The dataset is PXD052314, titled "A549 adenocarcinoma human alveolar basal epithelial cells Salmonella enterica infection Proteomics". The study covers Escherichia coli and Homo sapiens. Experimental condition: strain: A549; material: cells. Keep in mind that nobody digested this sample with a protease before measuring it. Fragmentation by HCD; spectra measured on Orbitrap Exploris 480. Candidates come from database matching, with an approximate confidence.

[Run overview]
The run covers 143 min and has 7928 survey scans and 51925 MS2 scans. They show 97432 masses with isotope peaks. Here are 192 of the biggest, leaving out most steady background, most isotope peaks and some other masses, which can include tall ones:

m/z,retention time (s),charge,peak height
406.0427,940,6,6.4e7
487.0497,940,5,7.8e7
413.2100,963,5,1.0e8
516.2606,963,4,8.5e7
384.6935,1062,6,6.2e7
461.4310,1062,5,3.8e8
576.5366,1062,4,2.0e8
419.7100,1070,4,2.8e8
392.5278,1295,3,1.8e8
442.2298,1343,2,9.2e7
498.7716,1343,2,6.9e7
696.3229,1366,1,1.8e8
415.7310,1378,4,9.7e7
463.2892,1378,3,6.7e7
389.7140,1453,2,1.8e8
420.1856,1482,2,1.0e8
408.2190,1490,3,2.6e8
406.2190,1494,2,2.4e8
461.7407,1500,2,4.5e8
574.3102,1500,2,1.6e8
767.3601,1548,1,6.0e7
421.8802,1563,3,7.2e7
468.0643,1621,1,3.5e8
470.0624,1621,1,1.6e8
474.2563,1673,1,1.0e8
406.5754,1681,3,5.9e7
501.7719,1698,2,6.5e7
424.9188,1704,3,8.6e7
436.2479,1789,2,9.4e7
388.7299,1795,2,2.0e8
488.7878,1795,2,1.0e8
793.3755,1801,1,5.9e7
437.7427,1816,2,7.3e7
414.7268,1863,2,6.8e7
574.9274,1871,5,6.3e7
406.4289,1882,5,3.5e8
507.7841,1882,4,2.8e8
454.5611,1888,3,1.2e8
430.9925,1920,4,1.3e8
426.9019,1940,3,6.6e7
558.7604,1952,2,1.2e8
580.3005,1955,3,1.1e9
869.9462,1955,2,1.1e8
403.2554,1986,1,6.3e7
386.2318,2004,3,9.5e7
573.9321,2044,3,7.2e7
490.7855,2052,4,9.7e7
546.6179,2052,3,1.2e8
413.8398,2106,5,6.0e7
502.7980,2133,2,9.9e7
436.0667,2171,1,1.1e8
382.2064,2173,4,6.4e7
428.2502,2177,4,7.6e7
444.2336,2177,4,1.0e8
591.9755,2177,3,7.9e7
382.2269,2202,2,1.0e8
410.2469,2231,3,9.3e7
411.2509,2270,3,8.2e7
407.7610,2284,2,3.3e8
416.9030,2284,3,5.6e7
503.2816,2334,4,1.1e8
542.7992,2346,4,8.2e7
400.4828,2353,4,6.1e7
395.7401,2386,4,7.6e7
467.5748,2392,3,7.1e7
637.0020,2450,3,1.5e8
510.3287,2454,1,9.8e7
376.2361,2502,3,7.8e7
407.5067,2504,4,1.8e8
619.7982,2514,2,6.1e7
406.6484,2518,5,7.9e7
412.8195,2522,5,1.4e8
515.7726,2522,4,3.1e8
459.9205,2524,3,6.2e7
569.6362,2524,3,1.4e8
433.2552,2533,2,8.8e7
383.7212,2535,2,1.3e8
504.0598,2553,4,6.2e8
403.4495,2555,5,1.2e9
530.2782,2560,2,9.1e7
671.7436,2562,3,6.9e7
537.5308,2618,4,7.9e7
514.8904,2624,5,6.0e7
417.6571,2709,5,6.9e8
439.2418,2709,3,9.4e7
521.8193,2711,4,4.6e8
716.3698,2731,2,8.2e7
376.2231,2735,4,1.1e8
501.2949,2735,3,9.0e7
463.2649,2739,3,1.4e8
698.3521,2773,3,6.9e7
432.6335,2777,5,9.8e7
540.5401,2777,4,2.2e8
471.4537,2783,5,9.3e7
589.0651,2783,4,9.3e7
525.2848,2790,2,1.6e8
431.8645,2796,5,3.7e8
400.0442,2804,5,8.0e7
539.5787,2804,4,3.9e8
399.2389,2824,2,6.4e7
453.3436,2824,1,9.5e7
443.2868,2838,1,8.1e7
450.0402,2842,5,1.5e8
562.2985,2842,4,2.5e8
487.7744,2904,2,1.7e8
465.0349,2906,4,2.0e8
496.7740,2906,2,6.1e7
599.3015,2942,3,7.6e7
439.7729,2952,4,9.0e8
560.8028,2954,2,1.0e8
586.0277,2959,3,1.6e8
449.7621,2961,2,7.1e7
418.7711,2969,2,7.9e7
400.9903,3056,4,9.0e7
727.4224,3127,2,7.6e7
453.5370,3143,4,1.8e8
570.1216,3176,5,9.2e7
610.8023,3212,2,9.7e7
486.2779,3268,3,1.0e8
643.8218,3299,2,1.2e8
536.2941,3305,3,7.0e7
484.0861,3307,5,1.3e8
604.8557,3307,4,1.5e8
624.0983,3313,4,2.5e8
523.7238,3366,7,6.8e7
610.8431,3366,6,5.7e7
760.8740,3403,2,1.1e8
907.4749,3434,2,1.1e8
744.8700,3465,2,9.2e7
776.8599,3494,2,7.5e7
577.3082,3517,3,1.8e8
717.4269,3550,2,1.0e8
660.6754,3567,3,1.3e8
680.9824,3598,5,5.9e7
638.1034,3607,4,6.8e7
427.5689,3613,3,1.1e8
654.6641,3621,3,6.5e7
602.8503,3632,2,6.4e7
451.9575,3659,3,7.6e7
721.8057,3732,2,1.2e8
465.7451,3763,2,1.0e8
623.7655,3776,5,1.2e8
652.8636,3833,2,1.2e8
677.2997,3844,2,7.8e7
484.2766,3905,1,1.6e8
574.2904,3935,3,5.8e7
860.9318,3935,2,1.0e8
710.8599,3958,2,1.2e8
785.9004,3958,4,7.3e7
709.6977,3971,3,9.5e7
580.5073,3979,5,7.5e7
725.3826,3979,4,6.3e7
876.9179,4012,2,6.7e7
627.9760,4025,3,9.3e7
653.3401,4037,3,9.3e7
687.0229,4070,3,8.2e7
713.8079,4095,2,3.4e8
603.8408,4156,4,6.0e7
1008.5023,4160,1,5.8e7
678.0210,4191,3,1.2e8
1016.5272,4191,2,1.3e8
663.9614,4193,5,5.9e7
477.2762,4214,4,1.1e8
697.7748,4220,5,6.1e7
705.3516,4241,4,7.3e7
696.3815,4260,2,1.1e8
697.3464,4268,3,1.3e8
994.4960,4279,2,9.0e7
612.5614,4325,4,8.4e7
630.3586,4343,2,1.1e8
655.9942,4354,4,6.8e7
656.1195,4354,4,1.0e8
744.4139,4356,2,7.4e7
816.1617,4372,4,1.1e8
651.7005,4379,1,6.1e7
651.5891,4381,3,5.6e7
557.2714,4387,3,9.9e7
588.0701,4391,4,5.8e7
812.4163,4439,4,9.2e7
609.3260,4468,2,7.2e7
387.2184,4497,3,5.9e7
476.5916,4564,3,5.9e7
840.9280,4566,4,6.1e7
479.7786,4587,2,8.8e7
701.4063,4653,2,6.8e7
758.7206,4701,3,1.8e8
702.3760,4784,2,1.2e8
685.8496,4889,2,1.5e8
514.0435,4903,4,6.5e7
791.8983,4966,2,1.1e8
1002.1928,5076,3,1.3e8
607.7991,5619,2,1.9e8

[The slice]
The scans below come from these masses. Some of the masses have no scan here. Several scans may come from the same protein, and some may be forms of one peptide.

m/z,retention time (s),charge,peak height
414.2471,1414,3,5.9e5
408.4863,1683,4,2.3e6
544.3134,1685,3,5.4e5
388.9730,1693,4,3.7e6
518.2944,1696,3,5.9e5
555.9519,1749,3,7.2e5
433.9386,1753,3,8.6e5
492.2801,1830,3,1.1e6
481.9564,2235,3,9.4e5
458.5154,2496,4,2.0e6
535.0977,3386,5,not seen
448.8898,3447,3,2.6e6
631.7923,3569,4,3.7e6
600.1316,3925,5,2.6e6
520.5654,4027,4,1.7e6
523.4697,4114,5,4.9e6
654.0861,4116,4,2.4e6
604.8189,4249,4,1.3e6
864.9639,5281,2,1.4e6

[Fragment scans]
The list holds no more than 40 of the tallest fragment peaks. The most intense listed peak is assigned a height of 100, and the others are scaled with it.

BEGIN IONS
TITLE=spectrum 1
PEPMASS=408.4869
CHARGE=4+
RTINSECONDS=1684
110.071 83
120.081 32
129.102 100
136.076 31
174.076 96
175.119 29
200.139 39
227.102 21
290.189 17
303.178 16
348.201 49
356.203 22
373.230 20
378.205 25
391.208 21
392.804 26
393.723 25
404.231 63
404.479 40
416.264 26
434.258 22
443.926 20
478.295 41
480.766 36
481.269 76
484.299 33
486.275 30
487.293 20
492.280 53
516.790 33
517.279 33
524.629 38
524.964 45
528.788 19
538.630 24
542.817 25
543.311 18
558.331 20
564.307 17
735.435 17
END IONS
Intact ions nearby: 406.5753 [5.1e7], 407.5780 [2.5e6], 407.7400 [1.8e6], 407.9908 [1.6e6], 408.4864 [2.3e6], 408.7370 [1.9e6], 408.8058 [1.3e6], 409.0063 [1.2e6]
Interpreted peaks:
- 175.119: y1 +R
- 303.178: y2 +Q
- 416.264: y3 +L
- 487.293: y4 +A
- 558.331: y5 +A
- 478.295: y9(2+)
- 542.817: y10(2+) +E
- 492.280: y13(3+) +AYR
- 391.208: b3 +RAY
- 486.275: b13(3+)
- 528.788: b9-NH3(2+)
- 564.307: b10-NH3(2+)
- 404.231: precursor-NH3(4+)
- 136.076: imm Y
- 404.479: precursor-NH3(4+) isotope
Candidate: RAYREGALRAALQR
Confidence in the match: almost certain
Next best: none close
From: Tumor necrosis factor receptor type 1-associated DEATH domain protein (TRADD, Q15628)

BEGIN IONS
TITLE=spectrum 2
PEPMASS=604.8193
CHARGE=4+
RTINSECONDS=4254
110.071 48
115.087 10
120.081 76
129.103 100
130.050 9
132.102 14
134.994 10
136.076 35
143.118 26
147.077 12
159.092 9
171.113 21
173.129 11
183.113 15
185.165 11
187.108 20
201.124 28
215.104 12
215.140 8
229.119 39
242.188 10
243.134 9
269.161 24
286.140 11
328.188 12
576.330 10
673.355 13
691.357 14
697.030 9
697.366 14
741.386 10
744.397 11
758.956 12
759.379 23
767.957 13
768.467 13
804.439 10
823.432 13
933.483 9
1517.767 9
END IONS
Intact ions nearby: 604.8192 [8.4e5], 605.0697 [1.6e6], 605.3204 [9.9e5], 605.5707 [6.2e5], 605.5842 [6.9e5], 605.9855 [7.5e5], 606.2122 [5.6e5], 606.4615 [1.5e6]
Interpreted peaks:
- 132.102: y1 +L
- 269.161: y2 +H
- 576.330: y5 +HAV
- 691.357: y6 +D
- 804.439: y7 +I
- 933.483: y8 +E
- 1517.767: y14
- 759.379: y14(2+)
- 823.432: y15(2+) +K
- 673.355: y19(3+)
- 697.030: y20(3+) +A
- 229.119: b2 +LD
- 328.188: b3 +V
- 201.124: a2
- 286.140: int(DVA)
- 110.071: imm H
- 697.366: y20(3+) isotope
Candidate: LDVAAGMIKPGVTTEEIDHAVHL
Confidence in the match: almost certain
Next best: none close
From: Methionine aminopeptidase 1 (METAP1, P53582)

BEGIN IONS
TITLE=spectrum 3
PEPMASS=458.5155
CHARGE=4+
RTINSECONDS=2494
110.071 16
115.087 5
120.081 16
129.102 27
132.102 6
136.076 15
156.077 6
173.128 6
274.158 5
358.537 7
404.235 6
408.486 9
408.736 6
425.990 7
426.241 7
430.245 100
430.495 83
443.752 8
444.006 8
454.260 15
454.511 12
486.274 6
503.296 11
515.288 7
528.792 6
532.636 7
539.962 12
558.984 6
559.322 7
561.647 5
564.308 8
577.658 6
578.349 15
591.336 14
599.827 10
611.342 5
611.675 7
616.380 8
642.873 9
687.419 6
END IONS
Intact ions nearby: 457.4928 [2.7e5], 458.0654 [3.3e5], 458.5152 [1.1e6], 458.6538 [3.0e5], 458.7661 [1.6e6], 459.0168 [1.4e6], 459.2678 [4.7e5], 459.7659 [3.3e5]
Against scan 1, this peptide measures about 200.11 Da heavier. Shared peaks include that scan's b13(3+). Moved by the same mass, divided by the ion's charge: that scan's y2 to 503.296 (y4 here), y3 to 616.380 (y5 here), y4 to 687.419 (y6 here), y9(2+) to 578.349 (y11(2+) here), y10(2+) to 642.873 (y12(2+) here).
Interpreted peaks:
- 132.102: y1 +L
- 503.296: y4 +QRS
- 616.380: y5 +L
- 687.419: y6 +A
- 578.349: y11(2+)
- 642.873: y12(2+) +E
- 558.984: y15(3+) +AYR
- 274.158: b4(2+)
- 358.537: b9(3+)
- 486.274: b13(3+)
- 528.792: b9-NH3(2+)
- 564.308: b10-NH3(2+)
- 599.827: b11-NH3(2+)
- 454.260: precursor-NH3(4+)
- 136.076: imm Y
- 454.511: precursor-NH3(4+) isotope
- 559.322: y15(3+) isotope
Candidate: RAYREGALRAALQRSL
Confidence in the match: almost certain
Next best: none close
From: Tumor necrosis factor receptor type 1-associated DEATH domain protein (TRADD, Q15628)

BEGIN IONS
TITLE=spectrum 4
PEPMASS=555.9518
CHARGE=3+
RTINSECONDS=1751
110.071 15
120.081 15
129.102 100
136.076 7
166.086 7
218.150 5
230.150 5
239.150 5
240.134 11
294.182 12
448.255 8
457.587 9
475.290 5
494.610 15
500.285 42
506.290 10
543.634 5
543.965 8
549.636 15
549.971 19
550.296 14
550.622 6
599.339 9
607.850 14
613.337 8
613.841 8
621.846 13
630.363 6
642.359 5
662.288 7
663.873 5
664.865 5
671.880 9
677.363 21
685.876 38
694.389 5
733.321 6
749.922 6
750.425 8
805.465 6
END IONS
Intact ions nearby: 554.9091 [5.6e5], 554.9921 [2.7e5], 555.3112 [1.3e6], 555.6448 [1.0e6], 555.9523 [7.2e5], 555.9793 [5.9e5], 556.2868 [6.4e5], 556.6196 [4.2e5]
Interpreted peaks:
- 218.150: y2 +KA
- 475.290: y5 +GVT
- 805.465: y8 +AMK
- 662.288: b6
- 733.321: b7 +A
Candidate: KSNNSMAQAMKGVTKA
Confidence in the match: highly likely
Next best: none close
From: Charged multivesicular body protein 2a (CHMP2A, O43633)

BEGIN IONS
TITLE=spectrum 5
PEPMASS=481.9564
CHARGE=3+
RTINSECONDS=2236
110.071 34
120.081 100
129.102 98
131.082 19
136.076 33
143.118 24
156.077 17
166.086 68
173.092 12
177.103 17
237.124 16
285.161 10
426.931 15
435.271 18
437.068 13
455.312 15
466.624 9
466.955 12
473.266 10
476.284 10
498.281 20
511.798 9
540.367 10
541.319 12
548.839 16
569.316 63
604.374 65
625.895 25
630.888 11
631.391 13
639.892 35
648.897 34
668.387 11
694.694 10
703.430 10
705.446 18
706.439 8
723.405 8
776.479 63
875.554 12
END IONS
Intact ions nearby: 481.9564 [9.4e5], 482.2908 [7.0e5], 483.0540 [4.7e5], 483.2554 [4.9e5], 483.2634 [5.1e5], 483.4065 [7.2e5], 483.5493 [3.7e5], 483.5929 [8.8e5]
Interpreted peaks:
- 166.086: y1 +F
- 237.124: y2 +A
- 705.446: y6
- 776.479: y7 +A
- 875.554: y8 +V
- 498.281: b5
- 569.316: b6 +A
- 285.161: b6(2+)
- 668.387: b7 +V
- 604.374: b12(2+)
- 639.892: b13(2+) +A
- 177.103: b4-NH3(2+)
- 630.888: b13-H2O(2+)
- 541.319: a6
- 476.284: precursor-NH3(3+)
- 120.081: imm F
- 631.391: b13-H2O(2+) isotope
Candidate: GRVGQAVALRAKAF
Confidence in the match: highly likely
Next best: none close
From: C-terminal-binding protein 1 (CTBP1, Q13363)

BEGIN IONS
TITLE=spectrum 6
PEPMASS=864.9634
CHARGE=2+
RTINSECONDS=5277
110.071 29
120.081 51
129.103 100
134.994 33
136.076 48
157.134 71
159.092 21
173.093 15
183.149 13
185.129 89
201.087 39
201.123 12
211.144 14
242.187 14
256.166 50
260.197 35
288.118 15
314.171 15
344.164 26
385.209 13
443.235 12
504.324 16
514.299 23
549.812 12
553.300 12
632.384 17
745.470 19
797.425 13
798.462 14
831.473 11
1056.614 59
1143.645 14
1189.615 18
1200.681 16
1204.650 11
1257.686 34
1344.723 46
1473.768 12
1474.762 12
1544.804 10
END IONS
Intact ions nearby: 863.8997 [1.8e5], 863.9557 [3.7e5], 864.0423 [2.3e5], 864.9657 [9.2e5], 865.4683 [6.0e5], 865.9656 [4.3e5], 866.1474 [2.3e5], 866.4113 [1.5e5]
Interpreted peaks:
- 260.197: y2 +KI
- 504.324: y4 +ML
- 632.384: y5 +Q
- 745.470: y6 +L
- 1056.614: y9 +PDV
- 1143.645: y10 +S
- 1200.681: y11 +G
- 1257.686: y12 +G
- 1344.723: y13 +S
- 1473.768: y14 +E
- 1544.804: y15 +A
- 185.129: b2 +AL
- 256.166: b3 +A
- 385.209: b4 +E
- 242.187: y2-H2O
- 157.134: a2
- 173.093: int(AE-CO)
- 201.087: int(AE)
- 288.118: int(AES)
- 314.171: int(LAE)
- 553.300: int(PDVLQ)
- 1474.762: y14 isotope
Candidate: ALAESGGSPDVLQMLKI
Confidence in the match: almost certain
Next best: none close
From: Tumor necrosis factor receptor type 1-associated DEATH domain protein (TRADD, Q15628)

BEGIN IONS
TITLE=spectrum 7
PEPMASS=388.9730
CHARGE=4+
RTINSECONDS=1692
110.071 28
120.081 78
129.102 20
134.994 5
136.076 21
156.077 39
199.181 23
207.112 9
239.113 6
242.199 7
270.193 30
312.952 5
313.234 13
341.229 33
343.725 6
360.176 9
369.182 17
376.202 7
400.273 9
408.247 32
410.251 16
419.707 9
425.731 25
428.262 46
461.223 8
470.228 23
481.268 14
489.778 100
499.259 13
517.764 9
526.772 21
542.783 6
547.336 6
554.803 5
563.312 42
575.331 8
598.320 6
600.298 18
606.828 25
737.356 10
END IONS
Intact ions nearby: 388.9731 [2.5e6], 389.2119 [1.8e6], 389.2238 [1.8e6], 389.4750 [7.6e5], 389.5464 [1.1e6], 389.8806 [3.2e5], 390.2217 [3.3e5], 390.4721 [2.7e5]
Interpreted peaks:
- 343.725: y6(2+)
- 408.247: y7(2+) +E
- 489.778: y8(2+) +Y
- 563.312: y9(2+) +F
- 606.828: y10(2+) +S
- 270.193: b2 +RL
- 341.229: b3 +A
- 428.262: b4 +S
- 575.331: b5 +F
- 129.102: y1-H2O
- 481.268: y8-NH3(2+)
- 554.803: y9-NH3(2+)
- 598.320: y10-NH3(2+)
- 410.251: b4-H2O
- 242.199: a2
- 313.234: a3
- 547.336: a5
- 120.081: imm F
- 136.076: imm Y
Candidate: RLASFYERAGRVK
Confidence in the match: almost certain
Next best: none close
From: V-type proton ATPase catalytic subunit A (ATP6V1A, P38606)

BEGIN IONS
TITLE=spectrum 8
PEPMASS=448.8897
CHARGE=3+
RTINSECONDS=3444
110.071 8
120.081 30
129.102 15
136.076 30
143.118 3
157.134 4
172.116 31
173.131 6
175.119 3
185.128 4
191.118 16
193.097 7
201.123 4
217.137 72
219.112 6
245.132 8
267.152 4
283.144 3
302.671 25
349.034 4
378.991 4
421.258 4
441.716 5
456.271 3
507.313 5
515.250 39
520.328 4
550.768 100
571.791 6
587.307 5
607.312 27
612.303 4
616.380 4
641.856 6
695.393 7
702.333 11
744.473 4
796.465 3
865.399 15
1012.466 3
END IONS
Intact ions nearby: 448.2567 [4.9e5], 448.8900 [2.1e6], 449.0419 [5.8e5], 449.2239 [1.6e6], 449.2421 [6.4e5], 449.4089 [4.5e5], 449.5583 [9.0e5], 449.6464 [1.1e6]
Interpreted peaks:
- 302.671: y5(2+)
- 441.716: y7(2+) +YD
- 515.250: y8(2+) +F
- 550.768: y9(2+) +A
- 607.312: y10(2+) +I
- 245.132: b2 +MI
- 456.271: y4-NH3
- 587.307: y5-NH3
- 702.333: y6-NH3
- 865.399: y7-NH3
- 1012.466: y8-NH3
- 217.137: a2
- 157.134: int(IA-CO)
- 185.128: int(IA)
- 191.118: int(AF-CO)
- 219.112: int(AF)
- 120.081: imm F
- 136.076: imm Y
Candidate: MIAFYDMARRA
Confidence in the match: almost certain
Next best: none close
From: V-type proton ATPase catalytic subunit A (ATP6V1A, P38606)

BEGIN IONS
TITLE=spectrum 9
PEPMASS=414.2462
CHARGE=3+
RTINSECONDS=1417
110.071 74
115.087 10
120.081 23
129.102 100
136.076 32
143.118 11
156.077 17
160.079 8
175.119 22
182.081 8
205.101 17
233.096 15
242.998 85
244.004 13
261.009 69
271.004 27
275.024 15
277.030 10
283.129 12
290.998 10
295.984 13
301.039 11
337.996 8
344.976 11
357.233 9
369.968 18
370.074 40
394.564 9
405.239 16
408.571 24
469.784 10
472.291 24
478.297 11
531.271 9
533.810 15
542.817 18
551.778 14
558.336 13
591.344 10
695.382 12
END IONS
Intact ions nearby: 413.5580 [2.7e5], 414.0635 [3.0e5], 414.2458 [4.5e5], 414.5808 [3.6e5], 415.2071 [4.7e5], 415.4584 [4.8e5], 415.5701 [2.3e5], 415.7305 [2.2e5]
Relative to scan 1, the neutral mass is about 390.20 Da lighter. Shared peaks include that scan's y1, y5, y9(2+) and y10(2+).
Interpreted peaks:
- 175.119: y1 +R
- 558.336: y5
- 478.297: y9(2+)
- 542.817: y10(2+) +E
- 469.784: b9(2+)
- 533.810: b10(2+) +Q
- 408.571: precursor-NH3(3+)
Candidate: REGALRAALQR
Confidence in the match: highly likely
Next best: none close
From: Tumor necrosis factor receptor type 1-associated DEATH domain protein (TRADD, Q15628)

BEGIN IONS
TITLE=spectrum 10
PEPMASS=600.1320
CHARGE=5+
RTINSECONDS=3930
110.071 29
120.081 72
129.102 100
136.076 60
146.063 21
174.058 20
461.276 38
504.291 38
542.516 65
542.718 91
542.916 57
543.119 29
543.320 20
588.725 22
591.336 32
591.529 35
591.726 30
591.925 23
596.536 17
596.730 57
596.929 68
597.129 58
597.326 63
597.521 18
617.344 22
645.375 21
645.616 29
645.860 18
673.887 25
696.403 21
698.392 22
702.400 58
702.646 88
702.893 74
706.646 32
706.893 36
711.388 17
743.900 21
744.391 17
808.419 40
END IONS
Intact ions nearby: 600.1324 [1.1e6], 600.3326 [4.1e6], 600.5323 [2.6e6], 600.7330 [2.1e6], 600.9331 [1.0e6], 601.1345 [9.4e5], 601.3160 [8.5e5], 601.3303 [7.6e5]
Interpreted peaks: nothing assigned
Candidate: none found

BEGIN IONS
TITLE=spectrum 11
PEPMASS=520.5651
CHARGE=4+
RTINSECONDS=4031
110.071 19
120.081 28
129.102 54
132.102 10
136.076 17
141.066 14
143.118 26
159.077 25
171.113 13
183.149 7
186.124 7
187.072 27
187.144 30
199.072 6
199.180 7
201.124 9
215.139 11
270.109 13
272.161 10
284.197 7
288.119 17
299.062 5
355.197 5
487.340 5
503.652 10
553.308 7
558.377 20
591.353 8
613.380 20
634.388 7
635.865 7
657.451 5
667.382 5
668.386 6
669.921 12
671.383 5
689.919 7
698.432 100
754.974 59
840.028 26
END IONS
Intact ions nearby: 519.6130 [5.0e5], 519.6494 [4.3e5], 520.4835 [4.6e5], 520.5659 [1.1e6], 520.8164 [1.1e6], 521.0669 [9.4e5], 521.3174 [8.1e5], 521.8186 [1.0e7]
Interpreted peaks:
- 487.340: y4
- 558.377: y5 +A
- 613.380: y12(2+)
- 669.921: y13(2+) +L
- 698.432: y14(2+) +G
- 754.974: y15(2+) +I
- 503.652: y15(3+)
- 840.028: y17(2+) +GI
- 187.072: b2 +GE
- 288.119: b3 +T
- 129.102: y1-H2O
- 201.124: y2-NH3
- 689.919: y14-NH3(2+)
- 270.109: b3-H2O
- 667.382: b14-H2O(2+)
- 159.077: a2
- 143.118: int(LG-CO)
- 171.113: int(LG)
- 187.144: int(TL-CO)
- 215.139: int(TL)
- 272.161: int(TLG)
- 284.197: int(LGI)
Candidate: GETLGIIGLGRVGQAVALRAK
Confidence in the match: almost certain
Next best: none close
From: C-terminal-binding protein 1 (CTBP1, Q13363)

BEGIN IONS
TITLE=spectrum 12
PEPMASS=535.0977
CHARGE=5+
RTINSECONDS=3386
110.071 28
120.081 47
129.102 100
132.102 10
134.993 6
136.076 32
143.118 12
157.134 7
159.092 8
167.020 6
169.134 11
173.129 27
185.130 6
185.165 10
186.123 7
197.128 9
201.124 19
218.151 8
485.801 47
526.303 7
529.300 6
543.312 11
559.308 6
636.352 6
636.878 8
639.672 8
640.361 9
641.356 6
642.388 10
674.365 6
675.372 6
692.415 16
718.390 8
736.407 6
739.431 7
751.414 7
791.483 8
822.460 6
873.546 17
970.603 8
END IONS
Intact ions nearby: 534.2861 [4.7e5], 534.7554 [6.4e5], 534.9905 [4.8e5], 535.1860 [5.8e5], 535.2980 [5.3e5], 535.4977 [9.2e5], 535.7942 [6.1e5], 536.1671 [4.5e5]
Interpreted peaks:
- 132.102: y1 +L
- 692.415: y6
- 791.483: y7 +V
- 636.878: y11(2+)
- 822.460: y14(2+) +YAH
- 639.672: y17(3+) +SDA
- 201.124: b2 +SL
- 543.312: b5 +DKV
- 642.388: b6 +V
- 185.130: y2-H2O
- 173.129: a2
- 110.071: imm H
- 136.076: imm Y
Candidate: SLDKVVLSDAYAHPQQKVAVYRAL
Confidence in the match: highly likely
Next best: none close
From: Tumor necrosis factor receptor type 1-associated DEATH domain protein (TRADD, Q15628)

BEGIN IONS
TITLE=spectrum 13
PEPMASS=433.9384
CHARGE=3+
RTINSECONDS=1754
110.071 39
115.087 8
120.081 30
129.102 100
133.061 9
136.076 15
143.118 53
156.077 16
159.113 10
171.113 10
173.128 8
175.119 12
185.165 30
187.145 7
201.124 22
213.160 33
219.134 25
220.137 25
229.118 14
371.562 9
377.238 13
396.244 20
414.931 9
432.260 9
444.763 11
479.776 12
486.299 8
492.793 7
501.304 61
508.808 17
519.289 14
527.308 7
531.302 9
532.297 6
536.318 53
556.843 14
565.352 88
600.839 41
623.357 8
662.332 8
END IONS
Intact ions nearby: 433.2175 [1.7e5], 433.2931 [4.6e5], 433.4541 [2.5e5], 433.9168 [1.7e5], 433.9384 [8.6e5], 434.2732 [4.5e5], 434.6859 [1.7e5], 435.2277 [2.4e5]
Interpreted peaks:
- 219.134: y2 +SL
- 432.260: y4 +GR
- 501.304: y8(2+)
- 565.352: y9(2+) +K
- 377.238: y9(3+)
- 414.931: y10(3+) +L
- 171.113: b2 +GL
- 201.124: y2-H2O
- 492.793: y8-NH3(2+)
- 556.843: y9-NH3(2+)
- 143.118: a2
Candidate: GLKWRKVGRSL
Confidence in the match: highly likely
Next best: none close
From: Tumor necrosis factor receptor type 1-associated DEATH domain protein (TRADD, Q15628)

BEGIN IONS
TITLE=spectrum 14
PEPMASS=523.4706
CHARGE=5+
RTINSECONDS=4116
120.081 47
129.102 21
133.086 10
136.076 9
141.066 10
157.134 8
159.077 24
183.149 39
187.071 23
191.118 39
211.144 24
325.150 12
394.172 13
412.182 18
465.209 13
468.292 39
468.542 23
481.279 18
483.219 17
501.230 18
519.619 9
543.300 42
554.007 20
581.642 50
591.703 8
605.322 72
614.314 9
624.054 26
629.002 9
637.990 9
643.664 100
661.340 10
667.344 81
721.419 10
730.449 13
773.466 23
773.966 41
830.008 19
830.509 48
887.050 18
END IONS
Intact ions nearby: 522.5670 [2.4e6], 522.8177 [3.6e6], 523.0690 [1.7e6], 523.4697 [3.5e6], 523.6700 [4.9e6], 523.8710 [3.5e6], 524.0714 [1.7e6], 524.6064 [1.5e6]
Interpreted peaks:
- 721.419: y11(2+)
- 481.279: y11(3+)
- 519.619: y12(3+) +D
- 543.300: y13(3+) +A
- 581.642: y14(3+) +D
- 605.322: y15(3+) +A
- 643.664: y16(3+) +D
- 667.344: y17(3+) +A
- 501.230: b6
- 614.314: b7 +L
- 325.150: b4-H2O
- 412.182: b5-H2O
- 483.219: b6-H2O
- 141.066: int(AS-H2O)
- 159.077: int(AS)
- 187.071: int(AD)
Candidate: EAAASALADADADLEERLKNLRRD
Confidence in the match: highly likely
Next best: none close
From: Charged multivesicular body protein 2a (CHMP2A, O43633)

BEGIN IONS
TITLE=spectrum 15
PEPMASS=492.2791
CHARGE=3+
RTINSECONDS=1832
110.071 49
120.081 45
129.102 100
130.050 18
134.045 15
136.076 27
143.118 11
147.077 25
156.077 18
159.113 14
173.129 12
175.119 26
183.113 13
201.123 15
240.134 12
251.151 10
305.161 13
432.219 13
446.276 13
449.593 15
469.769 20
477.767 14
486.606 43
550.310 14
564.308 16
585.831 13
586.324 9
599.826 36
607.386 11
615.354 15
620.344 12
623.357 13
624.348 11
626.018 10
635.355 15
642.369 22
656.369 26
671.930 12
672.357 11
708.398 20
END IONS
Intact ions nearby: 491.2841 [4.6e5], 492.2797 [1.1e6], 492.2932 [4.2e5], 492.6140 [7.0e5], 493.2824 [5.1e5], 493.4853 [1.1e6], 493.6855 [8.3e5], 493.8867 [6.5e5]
Interpreted peaks: nothing assigned
Candidate: not identified

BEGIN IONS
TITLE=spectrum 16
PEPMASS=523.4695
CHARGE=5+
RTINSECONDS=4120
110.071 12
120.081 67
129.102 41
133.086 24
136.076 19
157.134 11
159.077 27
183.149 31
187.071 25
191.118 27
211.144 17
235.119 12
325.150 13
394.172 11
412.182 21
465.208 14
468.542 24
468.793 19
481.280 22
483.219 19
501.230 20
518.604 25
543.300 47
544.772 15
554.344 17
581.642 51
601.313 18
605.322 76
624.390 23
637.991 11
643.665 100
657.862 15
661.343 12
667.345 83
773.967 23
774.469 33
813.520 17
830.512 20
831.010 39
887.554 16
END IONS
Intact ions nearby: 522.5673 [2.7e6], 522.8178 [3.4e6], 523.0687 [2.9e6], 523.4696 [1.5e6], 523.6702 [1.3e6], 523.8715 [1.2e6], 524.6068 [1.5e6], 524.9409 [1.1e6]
The same precursor as scan 14 and at about the same time. Shared peaks include scan 14's b6, y11(3+), y13(3+), y14(3+), y15(3+), y16(3+) and y17(3+).
Interpreted peaks:
- 481.280: y11(3+)
- 543.300: y13(3+) +AD
- 581.642: y14(3+) +D
- 605.322: y15(3+) +A
- 643.665: y16(3+) +D
- 667.345: y17(3+) +A
- 501.230: b6
- 325.150: b4-H2O
- 412.182: b5-H2O
- 483.219: b6-H2O
- 159.077: int(AS)
- 187.071: int(AD)
Candidate: EAAASALADADADLEERLKNLRRD
Confidence in the match: highly likely
Next best: none close
From: Charged multivesicular body protein 2a (CHMP2A, O43633)

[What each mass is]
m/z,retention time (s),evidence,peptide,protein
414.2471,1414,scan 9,REGALRAALQR,TRADD
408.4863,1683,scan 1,RAYREGALRAALQR,TRADD
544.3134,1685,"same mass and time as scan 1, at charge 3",RAYREGALRAALQR,TRADD
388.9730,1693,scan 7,RLASFYERAGRVK,ATP6V1A
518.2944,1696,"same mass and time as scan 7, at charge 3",RLASFYERAGRVK,ATP6V1A
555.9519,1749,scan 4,KSNNSMAQAMKGVTKA,CHMP2A
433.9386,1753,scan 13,GLKWRKVGRSL,TRADD
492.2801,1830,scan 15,unassigned,-
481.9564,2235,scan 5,GRVGQAVALRAKAF,CTBP1
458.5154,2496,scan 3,RAYREGALRAALQRSL,TRADD
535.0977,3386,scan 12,SLDKVVLSDAYAHPQQKVAVYRAL,TRADD
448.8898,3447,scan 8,MIAFYDMARRA,ATP6V1A
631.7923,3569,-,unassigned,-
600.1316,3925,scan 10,unassigned,-
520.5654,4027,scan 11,GETLGIIGLGRVGQAVALRAK,CTBP1
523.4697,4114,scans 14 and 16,EAAASALADADADLEERLKNLRRD,CHMP2A
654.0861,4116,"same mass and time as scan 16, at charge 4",EAAASALADADADLEERLKNLRRD,CHMP2A
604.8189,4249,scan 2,LDVAAGMIKPGVTTEEIDHAVHL,METAP1
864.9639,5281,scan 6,ALAESGGSPDVLQMLKI,TRADD

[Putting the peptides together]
- Scans 1, 3, 6, 9, 12 and 13: 6 peptides of Tumor necrosis factor receptor type 1-associated DEATH domain protein (TRADD, Q15628). These scans cover residues 22-45, 48-64, 88-103 and 227-237 of its 312 residues.
- Scans 4, 14 and 16: 2 peptides of Charged multivesicular body protein 2a (CHMP2A, O43633). These scans cover residues 94-109 and 199-222 of its 222 residues.
- Scans 5 and 11: 2 peptides of C-terminal-binding protein 1 (CTBP1, Q13363). These scans cover residues 174-196 of its 440 residues.
- Scans 7 and 8: 2 peptides of V-type proton ATPase catalytic subunit A (ATP6V1A, P38606). These scans cover residues 381-393 and 544-554 of its 617 residues.